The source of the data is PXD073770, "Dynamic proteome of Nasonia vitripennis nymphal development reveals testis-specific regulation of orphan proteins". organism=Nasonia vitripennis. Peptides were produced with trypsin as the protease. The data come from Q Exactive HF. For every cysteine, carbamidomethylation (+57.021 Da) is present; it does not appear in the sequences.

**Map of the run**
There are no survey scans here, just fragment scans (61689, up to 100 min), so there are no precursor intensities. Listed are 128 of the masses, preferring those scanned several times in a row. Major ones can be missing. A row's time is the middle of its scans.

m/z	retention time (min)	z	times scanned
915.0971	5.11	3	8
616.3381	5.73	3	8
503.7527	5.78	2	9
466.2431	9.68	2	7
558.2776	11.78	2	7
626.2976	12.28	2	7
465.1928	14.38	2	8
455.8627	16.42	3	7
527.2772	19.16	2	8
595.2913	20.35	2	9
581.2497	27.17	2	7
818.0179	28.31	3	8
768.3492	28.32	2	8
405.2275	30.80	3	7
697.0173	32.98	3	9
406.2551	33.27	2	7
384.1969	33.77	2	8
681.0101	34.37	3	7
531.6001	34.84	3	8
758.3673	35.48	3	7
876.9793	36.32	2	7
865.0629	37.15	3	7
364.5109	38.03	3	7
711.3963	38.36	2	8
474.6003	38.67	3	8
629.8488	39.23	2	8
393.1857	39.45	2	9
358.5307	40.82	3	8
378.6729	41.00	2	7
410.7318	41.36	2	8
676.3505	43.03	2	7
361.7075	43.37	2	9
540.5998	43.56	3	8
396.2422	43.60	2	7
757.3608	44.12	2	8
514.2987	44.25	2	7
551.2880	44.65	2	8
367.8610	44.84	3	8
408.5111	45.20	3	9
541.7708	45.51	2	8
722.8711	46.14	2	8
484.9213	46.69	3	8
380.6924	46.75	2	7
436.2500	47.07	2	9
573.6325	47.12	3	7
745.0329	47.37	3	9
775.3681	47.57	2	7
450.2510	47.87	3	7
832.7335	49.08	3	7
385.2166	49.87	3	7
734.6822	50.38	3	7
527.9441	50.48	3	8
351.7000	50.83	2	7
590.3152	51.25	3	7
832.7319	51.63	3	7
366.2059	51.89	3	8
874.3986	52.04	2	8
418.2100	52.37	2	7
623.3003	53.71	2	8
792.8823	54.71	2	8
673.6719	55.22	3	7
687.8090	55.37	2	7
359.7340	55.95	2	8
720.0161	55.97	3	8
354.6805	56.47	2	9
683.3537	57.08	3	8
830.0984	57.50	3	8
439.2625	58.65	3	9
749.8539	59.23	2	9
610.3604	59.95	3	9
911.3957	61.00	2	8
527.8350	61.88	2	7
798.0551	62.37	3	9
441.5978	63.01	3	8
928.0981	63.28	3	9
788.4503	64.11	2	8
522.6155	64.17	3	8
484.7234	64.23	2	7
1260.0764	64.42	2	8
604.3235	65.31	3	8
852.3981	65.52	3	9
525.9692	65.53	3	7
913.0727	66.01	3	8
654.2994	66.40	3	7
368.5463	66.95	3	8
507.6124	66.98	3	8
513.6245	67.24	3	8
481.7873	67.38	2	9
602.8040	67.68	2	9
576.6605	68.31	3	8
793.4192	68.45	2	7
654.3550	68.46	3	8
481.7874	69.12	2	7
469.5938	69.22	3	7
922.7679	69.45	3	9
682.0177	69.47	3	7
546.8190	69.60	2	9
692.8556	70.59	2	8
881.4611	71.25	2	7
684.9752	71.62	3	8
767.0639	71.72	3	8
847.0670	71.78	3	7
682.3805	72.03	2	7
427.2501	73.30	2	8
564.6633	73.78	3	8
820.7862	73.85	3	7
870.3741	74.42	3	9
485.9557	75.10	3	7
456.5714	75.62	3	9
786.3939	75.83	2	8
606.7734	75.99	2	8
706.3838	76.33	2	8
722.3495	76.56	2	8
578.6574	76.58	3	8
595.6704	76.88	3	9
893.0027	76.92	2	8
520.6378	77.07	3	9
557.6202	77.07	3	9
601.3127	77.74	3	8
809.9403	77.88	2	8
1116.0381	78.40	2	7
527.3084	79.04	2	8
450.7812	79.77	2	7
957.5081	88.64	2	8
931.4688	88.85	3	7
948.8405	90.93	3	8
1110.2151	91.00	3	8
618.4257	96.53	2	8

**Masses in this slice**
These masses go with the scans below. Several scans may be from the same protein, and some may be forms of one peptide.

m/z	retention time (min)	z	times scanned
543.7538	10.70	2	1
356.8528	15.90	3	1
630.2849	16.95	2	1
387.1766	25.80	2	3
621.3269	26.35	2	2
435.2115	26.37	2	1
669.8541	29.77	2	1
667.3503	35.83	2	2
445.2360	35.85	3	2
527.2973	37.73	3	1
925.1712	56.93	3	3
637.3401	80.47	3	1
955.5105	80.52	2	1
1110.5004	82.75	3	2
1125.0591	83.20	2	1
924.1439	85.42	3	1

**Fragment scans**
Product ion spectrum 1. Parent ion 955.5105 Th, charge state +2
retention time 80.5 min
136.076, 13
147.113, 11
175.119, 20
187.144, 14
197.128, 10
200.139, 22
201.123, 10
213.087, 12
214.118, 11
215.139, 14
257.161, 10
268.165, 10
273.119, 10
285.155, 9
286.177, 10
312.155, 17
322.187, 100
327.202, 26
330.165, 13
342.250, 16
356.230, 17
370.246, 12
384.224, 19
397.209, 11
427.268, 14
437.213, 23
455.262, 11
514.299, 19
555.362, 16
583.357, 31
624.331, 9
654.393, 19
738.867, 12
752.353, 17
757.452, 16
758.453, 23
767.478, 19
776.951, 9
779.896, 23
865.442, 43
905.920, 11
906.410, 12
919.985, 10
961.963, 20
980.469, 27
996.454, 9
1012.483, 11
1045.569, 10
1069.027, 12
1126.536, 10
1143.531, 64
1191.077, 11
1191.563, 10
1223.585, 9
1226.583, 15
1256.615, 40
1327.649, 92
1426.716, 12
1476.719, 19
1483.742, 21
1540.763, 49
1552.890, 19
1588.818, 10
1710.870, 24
Rank 1: AKGLGGVAIYDLSLDDFR (0.90)
Peak labels: y1 = 175.119; y2 = 322.187; y3 = 437.213; y6 = 752.353; y7 = 865.442; y8 = 980.469; y9 = 1143.531; y10 = 1256.615; y11 = 1327.649; y12 = 1426.716; y13 = 1483.742; y14 = 1540.763; y16 = 1710.870; y17^2 = 919.985; b2 = 200.139; b3 = 257.161; b4 = 370.246; b5 = 427.268; b7 = 583.357; b8 = 654.393; b9 = 767.478; b11 = 1045.569; b16 = 1588.818; a4 = 342.250; a7 = 555.362; int LS = 201.123; int GGV = 214.118; int GLGG = 285.155; int LGGV = 327.202; int KGLG = 356.230; immonium Y = 136.076

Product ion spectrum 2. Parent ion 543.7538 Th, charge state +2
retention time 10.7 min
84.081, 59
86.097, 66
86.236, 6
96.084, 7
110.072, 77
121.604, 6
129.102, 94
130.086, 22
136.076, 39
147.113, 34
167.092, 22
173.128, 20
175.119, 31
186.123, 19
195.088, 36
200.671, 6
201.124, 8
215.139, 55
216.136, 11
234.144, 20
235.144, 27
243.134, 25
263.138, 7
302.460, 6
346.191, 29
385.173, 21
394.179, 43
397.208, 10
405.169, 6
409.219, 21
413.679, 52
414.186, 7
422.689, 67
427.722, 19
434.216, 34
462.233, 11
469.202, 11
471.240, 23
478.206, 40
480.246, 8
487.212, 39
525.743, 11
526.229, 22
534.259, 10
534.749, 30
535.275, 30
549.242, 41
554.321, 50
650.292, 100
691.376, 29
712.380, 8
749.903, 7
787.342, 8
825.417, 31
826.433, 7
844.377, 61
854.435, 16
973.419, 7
Rank 1: LEGHTDCVR (0.99)
Peak labels: y1 = 175.119; y3 = 434.216; y4 = 549.242; y5 = 650.292; y6 = 787.342; y6^2 = 394.179; y7 = 844.377; y7^2 = 422.689; y8 = 973.419; y8^2 = 487.212; b2 = 243.134; y6-H2O^2 = 385.173; y7-H2O^2 = 413.679; y8-H2O^2 = 478.206; a2 = 215.139; prec-H2O^2 = 534.749; int GH-CO = 167.092; int GH = 195.088; immonium L/I = 86.097; immonium H = 110.072

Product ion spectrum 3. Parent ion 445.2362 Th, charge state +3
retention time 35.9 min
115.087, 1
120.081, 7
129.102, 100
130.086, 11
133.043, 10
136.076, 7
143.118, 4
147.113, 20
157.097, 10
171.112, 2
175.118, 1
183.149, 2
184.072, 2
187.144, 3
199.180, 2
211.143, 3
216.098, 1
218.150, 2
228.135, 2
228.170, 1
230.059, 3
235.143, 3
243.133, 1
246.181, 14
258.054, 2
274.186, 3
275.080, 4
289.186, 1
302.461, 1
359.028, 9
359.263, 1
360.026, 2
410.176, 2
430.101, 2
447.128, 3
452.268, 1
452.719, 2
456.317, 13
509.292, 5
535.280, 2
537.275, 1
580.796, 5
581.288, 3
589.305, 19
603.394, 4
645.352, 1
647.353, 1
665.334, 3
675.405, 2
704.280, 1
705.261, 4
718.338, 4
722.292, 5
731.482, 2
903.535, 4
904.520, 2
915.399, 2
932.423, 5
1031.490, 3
Rank 1: GVCNGDKFPIVK (0.99)
Peak labels: y1 = 147.113; y2 = 246.181; y3 = 359.263; y4 = 456.317; y6 = 731.482; y8 = 903.535; y8^2 = 452.268; y9^2 = 509.292; y10^2 = 589.305; b2 = 157.097; y1-NH3 = 130.086; y2-H2O = 228.170; y10-NH3^2 = 580.796; a2 = 129.102; int PI-CO = 183.149; int PI = 211.143; int CN = 275.080; int CNGD = 447.128; immonium F = 120.081; immonium C(cam) = 133.043

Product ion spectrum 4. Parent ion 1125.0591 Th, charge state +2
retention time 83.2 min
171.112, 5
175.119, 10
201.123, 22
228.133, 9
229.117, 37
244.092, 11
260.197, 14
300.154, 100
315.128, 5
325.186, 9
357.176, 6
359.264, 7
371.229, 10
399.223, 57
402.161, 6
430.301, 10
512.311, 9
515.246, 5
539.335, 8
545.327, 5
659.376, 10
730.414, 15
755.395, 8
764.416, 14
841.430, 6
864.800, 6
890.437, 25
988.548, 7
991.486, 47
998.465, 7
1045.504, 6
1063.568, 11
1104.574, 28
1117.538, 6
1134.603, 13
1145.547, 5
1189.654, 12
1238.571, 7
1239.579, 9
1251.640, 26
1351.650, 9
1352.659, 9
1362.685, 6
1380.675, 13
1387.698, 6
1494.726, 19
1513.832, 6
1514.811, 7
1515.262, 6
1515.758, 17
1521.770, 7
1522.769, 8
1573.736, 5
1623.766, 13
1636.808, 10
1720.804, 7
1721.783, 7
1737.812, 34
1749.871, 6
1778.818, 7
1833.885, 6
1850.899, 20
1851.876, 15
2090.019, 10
Rank 1: DIAVINENEFLTCANDAVIK (0.99)
Peak labels: y2 = 260.197; y3 = 359.264; y4 = 430.301; y5 = 545.327; y6 = 659.376; y7 = 730.414; y8 = 890.437; y9 = 991.486; y10 = 1104.574; y11 = 1251.640; y12 = 1380.675; y13 = 1494.726; y14 = 1623.766; y15 = 1737.812; y16 = 1850.899; b2 = 229.117; b3 = 300.154; b4 = 399.223; b5 = 512.311; b7 = 755.395; b9 = 998.465; b10 = 1145.547; y12-H2O = 1362.685; y16-NH3 = 1833.885; b14-NH3 = 1573.736; a2 = 201.123; a4 = 371.229; int AV = 171.112; int IN = 228.133; int NE = 244.092; int INE = 357.176

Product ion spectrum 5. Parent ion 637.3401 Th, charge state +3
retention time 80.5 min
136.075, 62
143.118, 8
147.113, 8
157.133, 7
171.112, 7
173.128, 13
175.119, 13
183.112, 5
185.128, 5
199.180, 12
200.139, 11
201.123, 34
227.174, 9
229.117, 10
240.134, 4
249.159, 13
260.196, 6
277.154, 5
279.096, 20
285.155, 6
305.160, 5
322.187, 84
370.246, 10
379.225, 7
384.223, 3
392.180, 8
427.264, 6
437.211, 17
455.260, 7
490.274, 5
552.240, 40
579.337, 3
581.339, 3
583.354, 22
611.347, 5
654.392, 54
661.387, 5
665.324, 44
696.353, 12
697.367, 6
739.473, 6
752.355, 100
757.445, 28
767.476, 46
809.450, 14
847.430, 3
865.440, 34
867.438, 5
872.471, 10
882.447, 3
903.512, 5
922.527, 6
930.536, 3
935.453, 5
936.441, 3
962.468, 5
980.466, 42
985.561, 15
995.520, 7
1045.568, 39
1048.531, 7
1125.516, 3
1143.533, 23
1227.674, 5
Same neutral mass as scan 1, at another charge and at about the same time. Recurring here: that scan's b11, y1, y2, y3, y6, y7, y8 and y9.
Rank 1: AKGLGGVAIYDLSLDDFR (0.99)
Peak labels: y1 = 175.119; y2 = 322.187; y3 = 437.211; y4 = 552.240; y5 = 665.324; y6 = 752.355; y7 = 865.440; y8 = 980.466; y9 = 1143.533; b2 = 200.139; b4 = 370.246; b5 = 427.264; b7 = 583.354; b8 = 654.392; b9 = 767.476; b10 = 930.536; b11 = 1045.568; y2-NH3 = 305.160; y7-H2O = 847.430; y9-H2O = 1125.516; b2-NH3 = 183.112; b3-NH3 = 240.134; b13-H2O = 1227.674; int GL-CO = 143.118; int AI-CO = 157.133; int GL = 171.112; int LS-CO = 173.128; int AI = 185.128; int LS = 201.123; int IY-CO = 249.159; int IY = 277.154; int YD = 279.096; int GLGG = 285.155; int IYD = 392.180; immonium Y = 136.075
Likely also present: DIKPQNLLLDPETGILK/3 at m/z 636.37, with y1 = 147.113; b2 = 229.117; y2 = 260.196; y7 = 757.445; b7 = 809.450; y8 = 872.471; y9 = 985.561

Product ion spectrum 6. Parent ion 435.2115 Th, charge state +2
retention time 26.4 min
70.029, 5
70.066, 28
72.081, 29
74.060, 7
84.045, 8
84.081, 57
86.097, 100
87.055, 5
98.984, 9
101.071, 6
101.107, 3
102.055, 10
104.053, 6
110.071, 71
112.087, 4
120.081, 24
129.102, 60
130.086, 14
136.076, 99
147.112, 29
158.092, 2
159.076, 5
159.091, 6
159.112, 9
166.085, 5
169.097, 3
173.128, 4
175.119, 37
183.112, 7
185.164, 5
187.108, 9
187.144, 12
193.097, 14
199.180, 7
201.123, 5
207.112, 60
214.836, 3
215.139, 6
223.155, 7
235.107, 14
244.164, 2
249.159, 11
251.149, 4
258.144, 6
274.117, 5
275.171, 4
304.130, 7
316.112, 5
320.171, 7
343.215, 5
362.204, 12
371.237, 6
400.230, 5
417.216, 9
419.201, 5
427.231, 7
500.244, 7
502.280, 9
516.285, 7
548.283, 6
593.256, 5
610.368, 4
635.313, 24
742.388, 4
Rank 1: AYSWSQK (0.99)
Peak labels: y1 = 147.112; y2 = 275.171; y3 = 362.204; y4 = 548.283; y5 = 635.313; b2 = 235.107; y1-H2O = 129.102; y1-NH3 = 130.086; y2-NH3 = 258.144; b3-H2O = 304.130; a2 = 207.112; immonium Q-NH3 = 84.045; immonium K-NH3 = 84.081; immonium Q = 101.071; immonium K = 101.107; immonium Y = 136.076; immonium W = 159.091

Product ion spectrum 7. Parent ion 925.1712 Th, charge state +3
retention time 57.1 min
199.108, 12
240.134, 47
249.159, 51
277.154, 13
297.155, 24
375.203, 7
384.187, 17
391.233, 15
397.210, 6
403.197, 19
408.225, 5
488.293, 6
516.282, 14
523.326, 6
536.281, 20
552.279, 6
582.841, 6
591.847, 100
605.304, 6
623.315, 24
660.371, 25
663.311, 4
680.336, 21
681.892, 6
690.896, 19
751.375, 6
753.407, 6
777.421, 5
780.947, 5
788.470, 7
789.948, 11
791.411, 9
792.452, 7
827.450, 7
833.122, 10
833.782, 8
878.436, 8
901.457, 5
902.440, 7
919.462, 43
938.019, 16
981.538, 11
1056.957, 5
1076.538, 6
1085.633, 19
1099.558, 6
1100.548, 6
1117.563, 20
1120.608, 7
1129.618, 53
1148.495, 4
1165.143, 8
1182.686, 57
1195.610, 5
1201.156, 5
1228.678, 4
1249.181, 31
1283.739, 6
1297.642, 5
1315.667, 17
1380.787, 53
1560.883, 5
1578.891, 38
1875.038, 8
Rank 1: YIPAAPAQSPAQPTPTPPTVKPATPFK (0.99)
Peak labels: y3 = 391.233; y6 = 660.371; y7 = 788.470; y10 = 1085.633; y11 = 1182.686; y11^2 = 591.847; y12 = 1283.739; y13 = 1380.787; y13^2 = 690.896; y15 = 1578.891; y15^2 = 789.948; y18 = 1875.038; y18^2 = 938.019; y19^2 = 981.538; y22^2 = 1129.618; y25^2 = 1249.181; y25^3 = 833.122; b2 = 277.154; b5 = 516.282; b12 = 1195.610; y11-H2O^2 = 582.841; y13-H2O^2 = 681.892; y15-H2O = 1560.883; y15-H2O^2 = 780.947; y22-H2O^2 = 1120.608; a2 = 249.159; int PT = 199.108; int PAA = 240.134; int PAQ = 297.155; int PAQS = 384.187; int PTPT = 397.210; int PAAPA = 408.225; int PPTVK = 523.326; int PAAPAQ = 536.281; int PAQSPA = 552.279

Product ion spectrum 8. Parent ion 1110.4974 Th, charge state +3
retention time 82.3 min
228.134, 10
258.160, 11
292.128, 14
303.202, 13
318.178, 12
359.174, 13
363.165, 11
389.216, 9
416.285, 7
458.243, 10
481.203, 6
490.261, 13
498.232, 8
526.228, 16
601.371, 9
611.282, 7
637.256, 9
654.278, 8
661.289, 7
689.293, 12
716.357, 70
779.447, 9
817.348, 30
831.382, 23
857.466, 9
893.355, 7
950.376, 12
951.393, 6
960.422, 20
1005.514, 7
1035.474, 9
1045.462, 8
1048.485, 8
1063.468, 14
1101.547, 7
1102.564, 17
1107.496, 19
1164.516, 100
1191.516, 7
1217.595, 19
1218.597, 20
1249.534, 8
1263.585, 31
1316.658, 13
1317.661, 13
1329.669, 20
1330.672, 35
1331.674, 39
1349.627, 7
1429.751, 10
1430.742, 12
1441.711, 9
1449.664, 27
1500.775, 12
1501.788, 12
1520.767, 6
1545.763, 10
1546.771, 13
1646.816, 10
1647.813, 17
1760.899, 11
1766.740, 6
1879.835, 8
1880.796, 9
Rank 1: YGAYAYQPYNSGTGTDGIWVGFEDPETAGNK picked at isotope +1 (0.95)
Peak labels: y3 = 318.178; y4 = 389.216; y5 = 490.261; y7 = 716.357; y8 = 831.382; y9 = 960.422; y10 = 1107.496; y11 = 1164.516; y12 = 1263.585; y13 = 1449.664; b3 = 292.128; b5 = 526.228; b6 = 689.293; b7 = 817.348; b10 = 1191.516; b17 = 1766.740; b18 = 1879.835; a5 = 498.232; int AYQ = 363.165

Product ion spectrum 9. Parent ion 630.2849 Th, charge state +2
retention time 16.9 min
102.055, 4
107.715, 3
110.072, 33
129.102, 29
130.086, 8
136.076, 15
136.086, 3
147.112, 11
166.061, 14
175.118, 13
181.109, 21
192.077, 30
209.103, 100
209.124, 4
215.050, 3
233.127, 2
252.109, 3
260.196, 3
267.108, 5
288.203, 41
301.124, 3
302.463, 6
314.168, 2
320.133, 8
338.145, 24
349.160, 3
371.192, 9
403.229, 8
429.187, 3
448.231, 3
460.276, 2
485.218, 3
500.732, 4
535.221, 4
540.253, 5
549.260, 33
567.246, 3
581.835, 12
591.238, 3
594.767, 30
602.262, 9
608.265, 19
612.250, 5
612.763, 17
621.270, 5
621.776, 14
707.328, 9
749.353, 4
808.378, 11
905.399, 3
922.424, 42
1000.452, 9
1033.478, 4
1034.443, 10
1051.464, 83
Rank 1: AHENTVCCLR (0.99)
Peak labels: y1 = 175.118; y2 = 288.203; y3 = 448.231; y4 = 608.265; y5 = 707.328; y6 = 808.378; y7 = 922.424; y8 = 1051.464; y9^2 = 594.767; b2 = 209.103; b3 = 338.145; y4-NH3 = 591.238; y7-NH3 = 905.399; y8-NH3 = 1034.443; b3-H2O = 320.133; b5-H2O = 535.221; a2 = 181.109; prec-H2O^2 = 621.270; prec-NH3^2 = 621.776; int HE = 267.108; immonium E = 102.055; immonium H = 110.072

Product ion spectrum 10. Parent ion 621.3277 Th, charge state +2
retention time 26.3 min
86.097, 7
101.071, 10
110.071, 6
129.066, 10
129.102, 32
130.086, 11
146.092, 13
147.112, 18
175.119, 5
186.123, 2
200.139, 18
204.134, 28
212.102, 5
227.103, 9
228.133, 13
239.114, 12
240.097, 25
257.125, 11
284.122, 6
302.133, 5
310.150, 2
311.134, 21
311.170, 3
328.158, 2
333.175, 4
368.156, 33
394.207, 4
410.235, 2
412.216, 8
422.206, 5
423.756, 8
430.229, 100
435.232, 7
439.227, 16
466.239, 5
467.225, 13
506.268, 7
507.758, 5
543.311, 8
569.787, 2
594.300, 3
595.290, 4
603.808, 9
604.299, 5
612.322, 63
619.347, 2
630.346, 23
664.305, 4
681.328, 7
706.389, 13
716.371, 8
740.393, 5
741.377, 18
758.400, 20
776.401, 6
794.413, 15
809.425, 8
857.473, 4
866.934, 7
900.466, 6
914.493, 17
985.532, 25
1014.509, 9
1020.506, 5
Rank 1: QQAGVQSLPEGK (0.99)
Peak labels: y1 = 147.112; y2 = 204.134; y3 = 333.175; y4 = 430.229; y5 = 543.311; y6 = 630.346; y7 = 758.400; y8 = 857.473; y9 = 914.493; y10 = 985.532; b2 = 257.125; b3 = 328.158; y1-H2O = 129.102; y1-NH3 = 130.086; y2-H2O = 186.123; y4-H2O = 412.216; y7-H2O = 740.393; y7-NH3 = 741.377; b2-H2O = 239.114; b2-NH3 = 240.097; b3-H2O = 310.150; b3-NH3 = 311.134; b4-NH3 = 368.156; b5-H2O = 466.239; b5-NH3 = 467.225; b6-H2O = 594.300; b6-NH3 = 595.290; b7-H2O = 681.328; b8-H2O = 794.413; b10-H2O = 1020.506; a1 = 101.071; int AG = 129.066; int VQ-CO = 200.139; int PE = 227.103; int VQ = 228.133; int PEG = 284.122; immonium L/I = 86.097

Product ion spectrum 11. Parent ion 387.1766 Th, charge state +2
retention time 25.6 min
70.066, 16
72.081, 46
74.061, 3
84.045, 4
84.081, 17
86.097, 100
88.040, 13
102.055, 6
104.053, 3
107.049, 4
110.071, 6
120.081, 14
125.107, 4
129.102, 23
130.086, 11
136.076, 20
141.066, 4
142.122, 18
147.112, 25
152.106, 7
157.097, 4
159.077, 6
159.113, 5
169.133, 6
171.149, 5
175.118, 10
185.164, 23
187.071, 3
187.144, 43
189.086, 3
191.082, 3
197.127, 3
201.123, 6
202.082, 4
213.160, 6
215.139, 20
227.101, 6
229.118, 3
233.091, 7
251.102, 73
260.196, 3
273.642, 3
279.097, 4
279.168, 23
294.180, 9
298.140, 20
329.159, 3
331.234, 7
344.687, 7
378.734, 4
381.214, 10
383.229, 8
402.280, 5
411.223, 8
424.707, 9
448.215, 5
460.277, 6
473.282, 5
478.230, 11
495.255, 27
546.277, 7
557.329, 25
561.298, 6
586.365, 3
Rank 1: no reliable match

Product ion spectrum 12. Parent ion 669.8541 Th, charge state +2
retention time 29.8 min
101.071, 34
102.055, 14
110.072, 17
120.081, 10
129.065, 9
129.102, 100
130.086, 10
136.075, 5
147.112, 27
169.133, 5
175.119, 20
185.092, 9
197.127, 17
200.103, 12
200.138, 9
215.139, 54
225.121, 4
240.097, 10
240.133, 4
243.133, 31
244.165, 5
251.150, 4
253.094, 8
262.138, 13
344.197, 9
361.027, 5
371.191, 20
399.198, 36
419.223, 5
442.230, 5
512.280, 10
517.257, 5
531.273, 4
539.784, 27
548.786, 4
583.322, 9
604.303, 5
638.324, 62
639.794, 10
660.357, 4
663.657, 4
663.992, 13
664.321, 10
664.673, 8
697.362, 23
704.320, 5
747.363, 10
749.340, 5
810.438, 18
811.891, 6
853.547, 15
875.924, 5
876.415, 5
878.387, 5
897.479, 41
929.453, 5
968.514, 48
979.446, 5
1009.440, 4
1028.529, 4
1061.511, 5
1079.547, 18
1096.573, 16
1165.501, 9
Rank 1: LEQASLNAIHDK (0.99)
Peak labels: y1 = 147.112; y2 = 262.138; y3 = 399.198; y4 = 512.280; y5 = 583.322; y6 = 697.362; y7 = 810.438; y8 = 897.479; y9 = 968.514; y10 = 1096.573; y10^2 = 548.786; b2 = 243.133; b3 = 371.191; b4 = 442.230; y1-H2O = 129.102; y1-NH3 = 130.086; y10-NH3 = 1079.547; y10-H2O^2 = 539.784; y11-H2O^2 = 604.303; b2-H2O = 225.121; a2 = 215.139; int QA = 200.103; int IH = 251.150; int HD = 253.094; immonium Q = 101.071; immonium E = 102.055; immonium H = 110.072

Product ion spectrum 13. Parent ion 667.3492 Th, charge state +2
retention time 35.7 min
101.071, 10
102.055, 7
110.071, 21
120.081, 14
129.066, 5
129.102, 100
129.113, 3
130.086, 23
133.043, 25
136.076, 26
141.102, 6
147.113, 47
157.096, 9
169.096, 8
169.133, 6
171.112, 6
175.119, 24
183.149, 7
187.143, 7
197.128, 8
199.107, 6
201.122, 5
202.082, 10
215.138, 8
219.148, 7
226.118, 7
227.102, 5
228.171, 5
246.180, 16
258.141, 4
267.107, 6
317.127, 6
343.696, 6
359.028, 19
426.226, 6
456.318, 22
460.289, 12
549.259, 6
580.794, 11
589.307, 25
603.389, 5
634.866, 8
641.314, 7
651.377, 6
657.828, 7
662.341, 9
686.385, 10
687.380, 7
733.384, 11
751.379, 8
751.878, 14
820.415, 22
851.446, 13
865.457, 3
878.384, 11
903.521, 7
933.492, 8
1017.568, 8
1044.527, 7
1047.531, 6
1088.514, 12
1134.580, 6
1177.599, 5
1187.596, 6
The same neutral mass as scan 3, at another charge and at about the same time. Recurring here: that scan's b2, y1, y2, y4, y8 and y10^2.
Rank 1: GVCNGDKFPIVK (0.99)
Peak labels: y1 = 147.113; y2 = 246.180; y4 = 456.318; y5 = 603.389; y8 = 903.521; y9 = 1017.568; y10 = 1177.599; y10^2 = 589.307; b2 = 157.096; b3 = 317.127; b8 = 878.384; b10 = 1088.514; b11 = 1187.596; y1-NH3 = 130.086; y2-H2O = 228.171; y10-NH3^2 = 580.794; a2 = 129.102; immonium F = 120.081; immonium C(cam) = 133.043

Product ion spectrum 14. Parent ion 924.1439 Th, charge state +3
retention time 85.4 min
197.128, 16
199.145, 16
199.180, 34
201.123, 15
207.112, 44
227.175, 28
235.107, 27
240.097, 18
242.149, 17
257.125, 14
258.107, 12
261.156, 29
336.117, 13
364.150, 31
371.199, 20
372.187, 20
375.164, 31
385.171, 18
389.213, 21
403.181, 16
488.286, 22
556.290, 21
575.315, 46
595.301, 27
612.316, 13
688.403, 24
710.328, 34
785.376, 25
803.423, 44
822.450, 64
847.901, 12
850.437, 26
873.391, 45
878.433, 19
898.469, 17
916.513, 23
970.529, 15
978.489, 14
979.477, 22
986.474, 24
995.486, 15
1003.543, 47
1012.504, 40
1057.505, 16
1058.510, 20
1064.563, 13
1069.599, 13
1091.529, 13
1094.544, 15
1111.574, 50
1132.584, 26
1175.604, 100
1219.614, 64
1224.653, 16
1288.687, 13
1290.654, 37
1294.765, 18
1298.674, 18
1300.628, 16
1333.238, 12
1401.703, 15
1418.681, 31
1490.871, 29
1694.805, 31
Rank 1: VVGQSENALNVLQQASESLDLSVQNK (0.99)
Peak labels: y2 = 261.156; y3 = 389.213; y4 = 488.286; y5 = 575.315; y6 = 688.403; y7 = 803.423; y8 = 916.513; y9 = 1003.543; y10 = 1132.584; y11 = 1219.614; y12 = 1290.654; b2 = 199.145; b8 = 785.376; b9 = 898.469; b10 = 1012.504; b11 = 1111.574; b12 = 1224.653; y3-NH3 = 372.187; y13-NH3 = 1401.703; b10-NH3 = 995.486; b11-NH3 = 1094.544

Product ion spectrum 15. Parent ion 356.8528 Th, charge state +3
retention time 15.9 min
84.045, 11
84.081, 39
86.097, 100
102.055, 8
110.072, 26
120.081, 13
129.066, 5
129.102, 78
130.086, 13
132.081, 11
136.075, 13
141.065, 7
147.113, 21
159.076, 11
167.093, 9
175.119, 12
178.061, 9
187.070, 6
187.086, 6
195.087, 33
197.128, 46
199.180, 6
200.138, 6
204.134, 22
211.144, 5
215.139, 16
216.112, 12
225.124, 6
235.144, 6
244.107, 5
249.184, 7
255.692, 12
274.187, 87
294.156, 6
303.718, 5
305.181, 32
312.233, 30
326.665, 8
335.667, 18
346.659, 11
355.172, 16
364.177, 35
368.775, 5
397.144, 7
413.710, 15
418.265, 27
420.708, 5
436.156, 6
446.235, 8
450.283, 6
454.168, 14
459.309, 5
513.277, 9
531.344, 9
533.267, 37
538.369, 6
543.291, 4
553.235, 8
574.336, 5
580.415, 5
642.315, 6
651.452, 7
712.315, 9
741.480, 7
Rank 1: ELVGHSGDVR (0.99)
Peak labels: y1 = 175.119; y2 = 274.187; y4 = 446.235; y5 = 533.267; y6^2 = 335.667; y7^2 = 364.177; y8^2 = 413.710; y6-H2O^2 = 326.665; y7-H2O^2 = 355.172; b2-H2O = 225.124; a1 = 102.055; a2 = 215.139; int VGH = 294.156; int HSGD = 397.144; immonium E-H2O = 84.045; immonium L/I = 86.097; immonium H = 110.072
Likely also present: AKKPLIITGK/3 at m/z 356.91, with y1 = 147.113; b2 = 200.138; y2 = 204.134; y3 = 305.181; y4 = 418.265; b5 = 538.369; b6 = 651.452

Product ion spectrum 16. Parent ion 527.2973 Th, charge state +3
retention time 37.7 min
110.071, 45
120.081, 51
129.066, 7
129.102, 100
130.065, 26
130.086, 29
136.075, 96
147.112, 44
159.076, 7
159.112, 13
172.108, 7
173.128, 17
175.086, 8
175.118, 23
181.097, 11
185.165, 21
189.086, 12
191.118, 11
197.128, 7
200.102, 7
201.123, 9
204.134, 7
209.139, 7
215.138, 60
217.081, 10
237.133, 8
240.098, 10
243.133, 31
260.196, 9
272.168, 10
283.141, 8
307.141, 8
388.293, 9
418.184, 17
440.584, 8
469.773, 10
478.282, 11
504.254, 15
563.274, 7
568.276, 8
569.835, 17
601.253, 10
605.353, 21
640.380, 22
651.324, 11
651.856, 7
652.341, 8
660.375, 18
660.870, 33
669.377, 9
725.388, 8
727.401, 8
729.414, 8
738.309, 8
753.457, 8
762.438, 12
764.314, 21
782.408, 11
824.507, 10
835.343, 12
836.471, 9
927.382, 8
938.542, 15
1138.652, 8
Relative to scan 12, the neutral mass is about 241.18 Da heavier. The peaks in common include that scan's b2 and y1. Shifted by that mass: that scan's y3 to 640.380 (y5 here), y4 to 753.457 (y6 here), y5 to 824.507 (y7 here), y6 to 938.542 (y8 here), y8 to 1138.652 (y10 here).
Rank 1: LEQASLNAIHDKLK (0.99)
Peak labels: y1 = 147.112; y2 = 260.196; y3 = 388.293; y5 = 640.380; y6 = 753.457; y7 = 824.507; y8 = 938.542; y8^2 = 469.773; y10 = 1138.652; y10^2 = 569.835; y11^2 = 605.353; y12^2 = 669.377; b2 = 243.133; y1-H2O = 129.102; y1-NH3 = 130.086; y12-H2O^2 = 660.375; y12-NH3^2 = 660.870; y13-NH3^2 = 725.388; b12-NH3^2 = 652.341; a2 = 215.138; immonium H = 110.071

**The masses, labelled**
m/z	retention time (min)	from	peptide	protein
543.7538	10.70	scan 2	LEGHTDCVR	Phospholipase A-2-activating protein (A0A7M7G7F3)
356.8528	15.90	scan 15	ELVGHSGDVR	Phospholipase A-2-activating protein (A0A7M7G7F3)
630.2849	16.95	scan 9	AHENTVCCLR	Phospholipase A-2-activating protein (A0A7M7G7F3)
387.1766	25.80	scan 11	unknown	-
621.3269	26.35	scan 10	QQAGVQSLPEGK	Phospholipase A-2-activating protein (A0A7M7G7F3)
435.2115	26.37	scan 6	AYSWSQK	Phospholipase A-2-activating protein (A0A7M7G7F3)
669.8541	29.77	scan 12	LEQASLNAIHDK	Phospholipase A-2-activating protein (A0A7M7G7F3)
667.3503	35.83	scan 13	GVCNGDKFPIVK	GH18 domain-containing protein (A0A7M7G1W5)
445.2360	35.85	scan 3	GVCNGDKFPIVK	GH18 domain-containing protein (A0A7M7G1W5)
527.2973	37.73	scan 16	LEQASLNAIHDKLK	Phospholipase A-2-activating protein (A0A7M7G7F3)
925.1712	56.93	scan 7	YIPAAPAQSPAQPTPTPPTVKPATPFK	Phospholipase A-2-activating protein (A0A7M7G7F3)
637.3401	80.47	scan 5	AKGLGGVAIYDLSLDDFR	GH18 domain-containing protein (A0A7M7G1W5)
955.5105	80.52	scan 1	AKGLGGVAIYDLSLDDFR	GH18 domain-containing protein (A0A7M7G1W5)
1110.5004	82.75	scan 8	YGAYAYQPYNSGTGTDGIWVGFEDPETAGNK picked at isotope +1	GH18 domain-containing protein (A0A7M7G1W5)
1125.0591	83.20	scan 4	DIAVINENEFLTCANDAVIK	Phospholipase A-2-activating protein (A0A7M7G7F3)
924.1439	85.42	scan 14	VVGQSENALNVLQQASESLDLSVQNK	Phospholipase A-2-activating protein (A0A7M7G7F3)

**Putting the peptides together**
- Scans 1, 3, 5, 8 and 13: 3 peptides of GH18 domain-containing protein (100115837, A0A7M7G1W5). These scans cover residues 366-396 and 402-431 of its 437 residues.
- Scans 2, 4, 6, 7, 9, 10, 12, 14, 15 and 16: 10 peptides of Phospholipase A-2-activating protein (100122476, A0A7M7G7F3). These scans cover residues 11-20, 104-113, 186-214, 363-369, 472-498, 510-523, 529-540 and 728-753 of its 766 residues.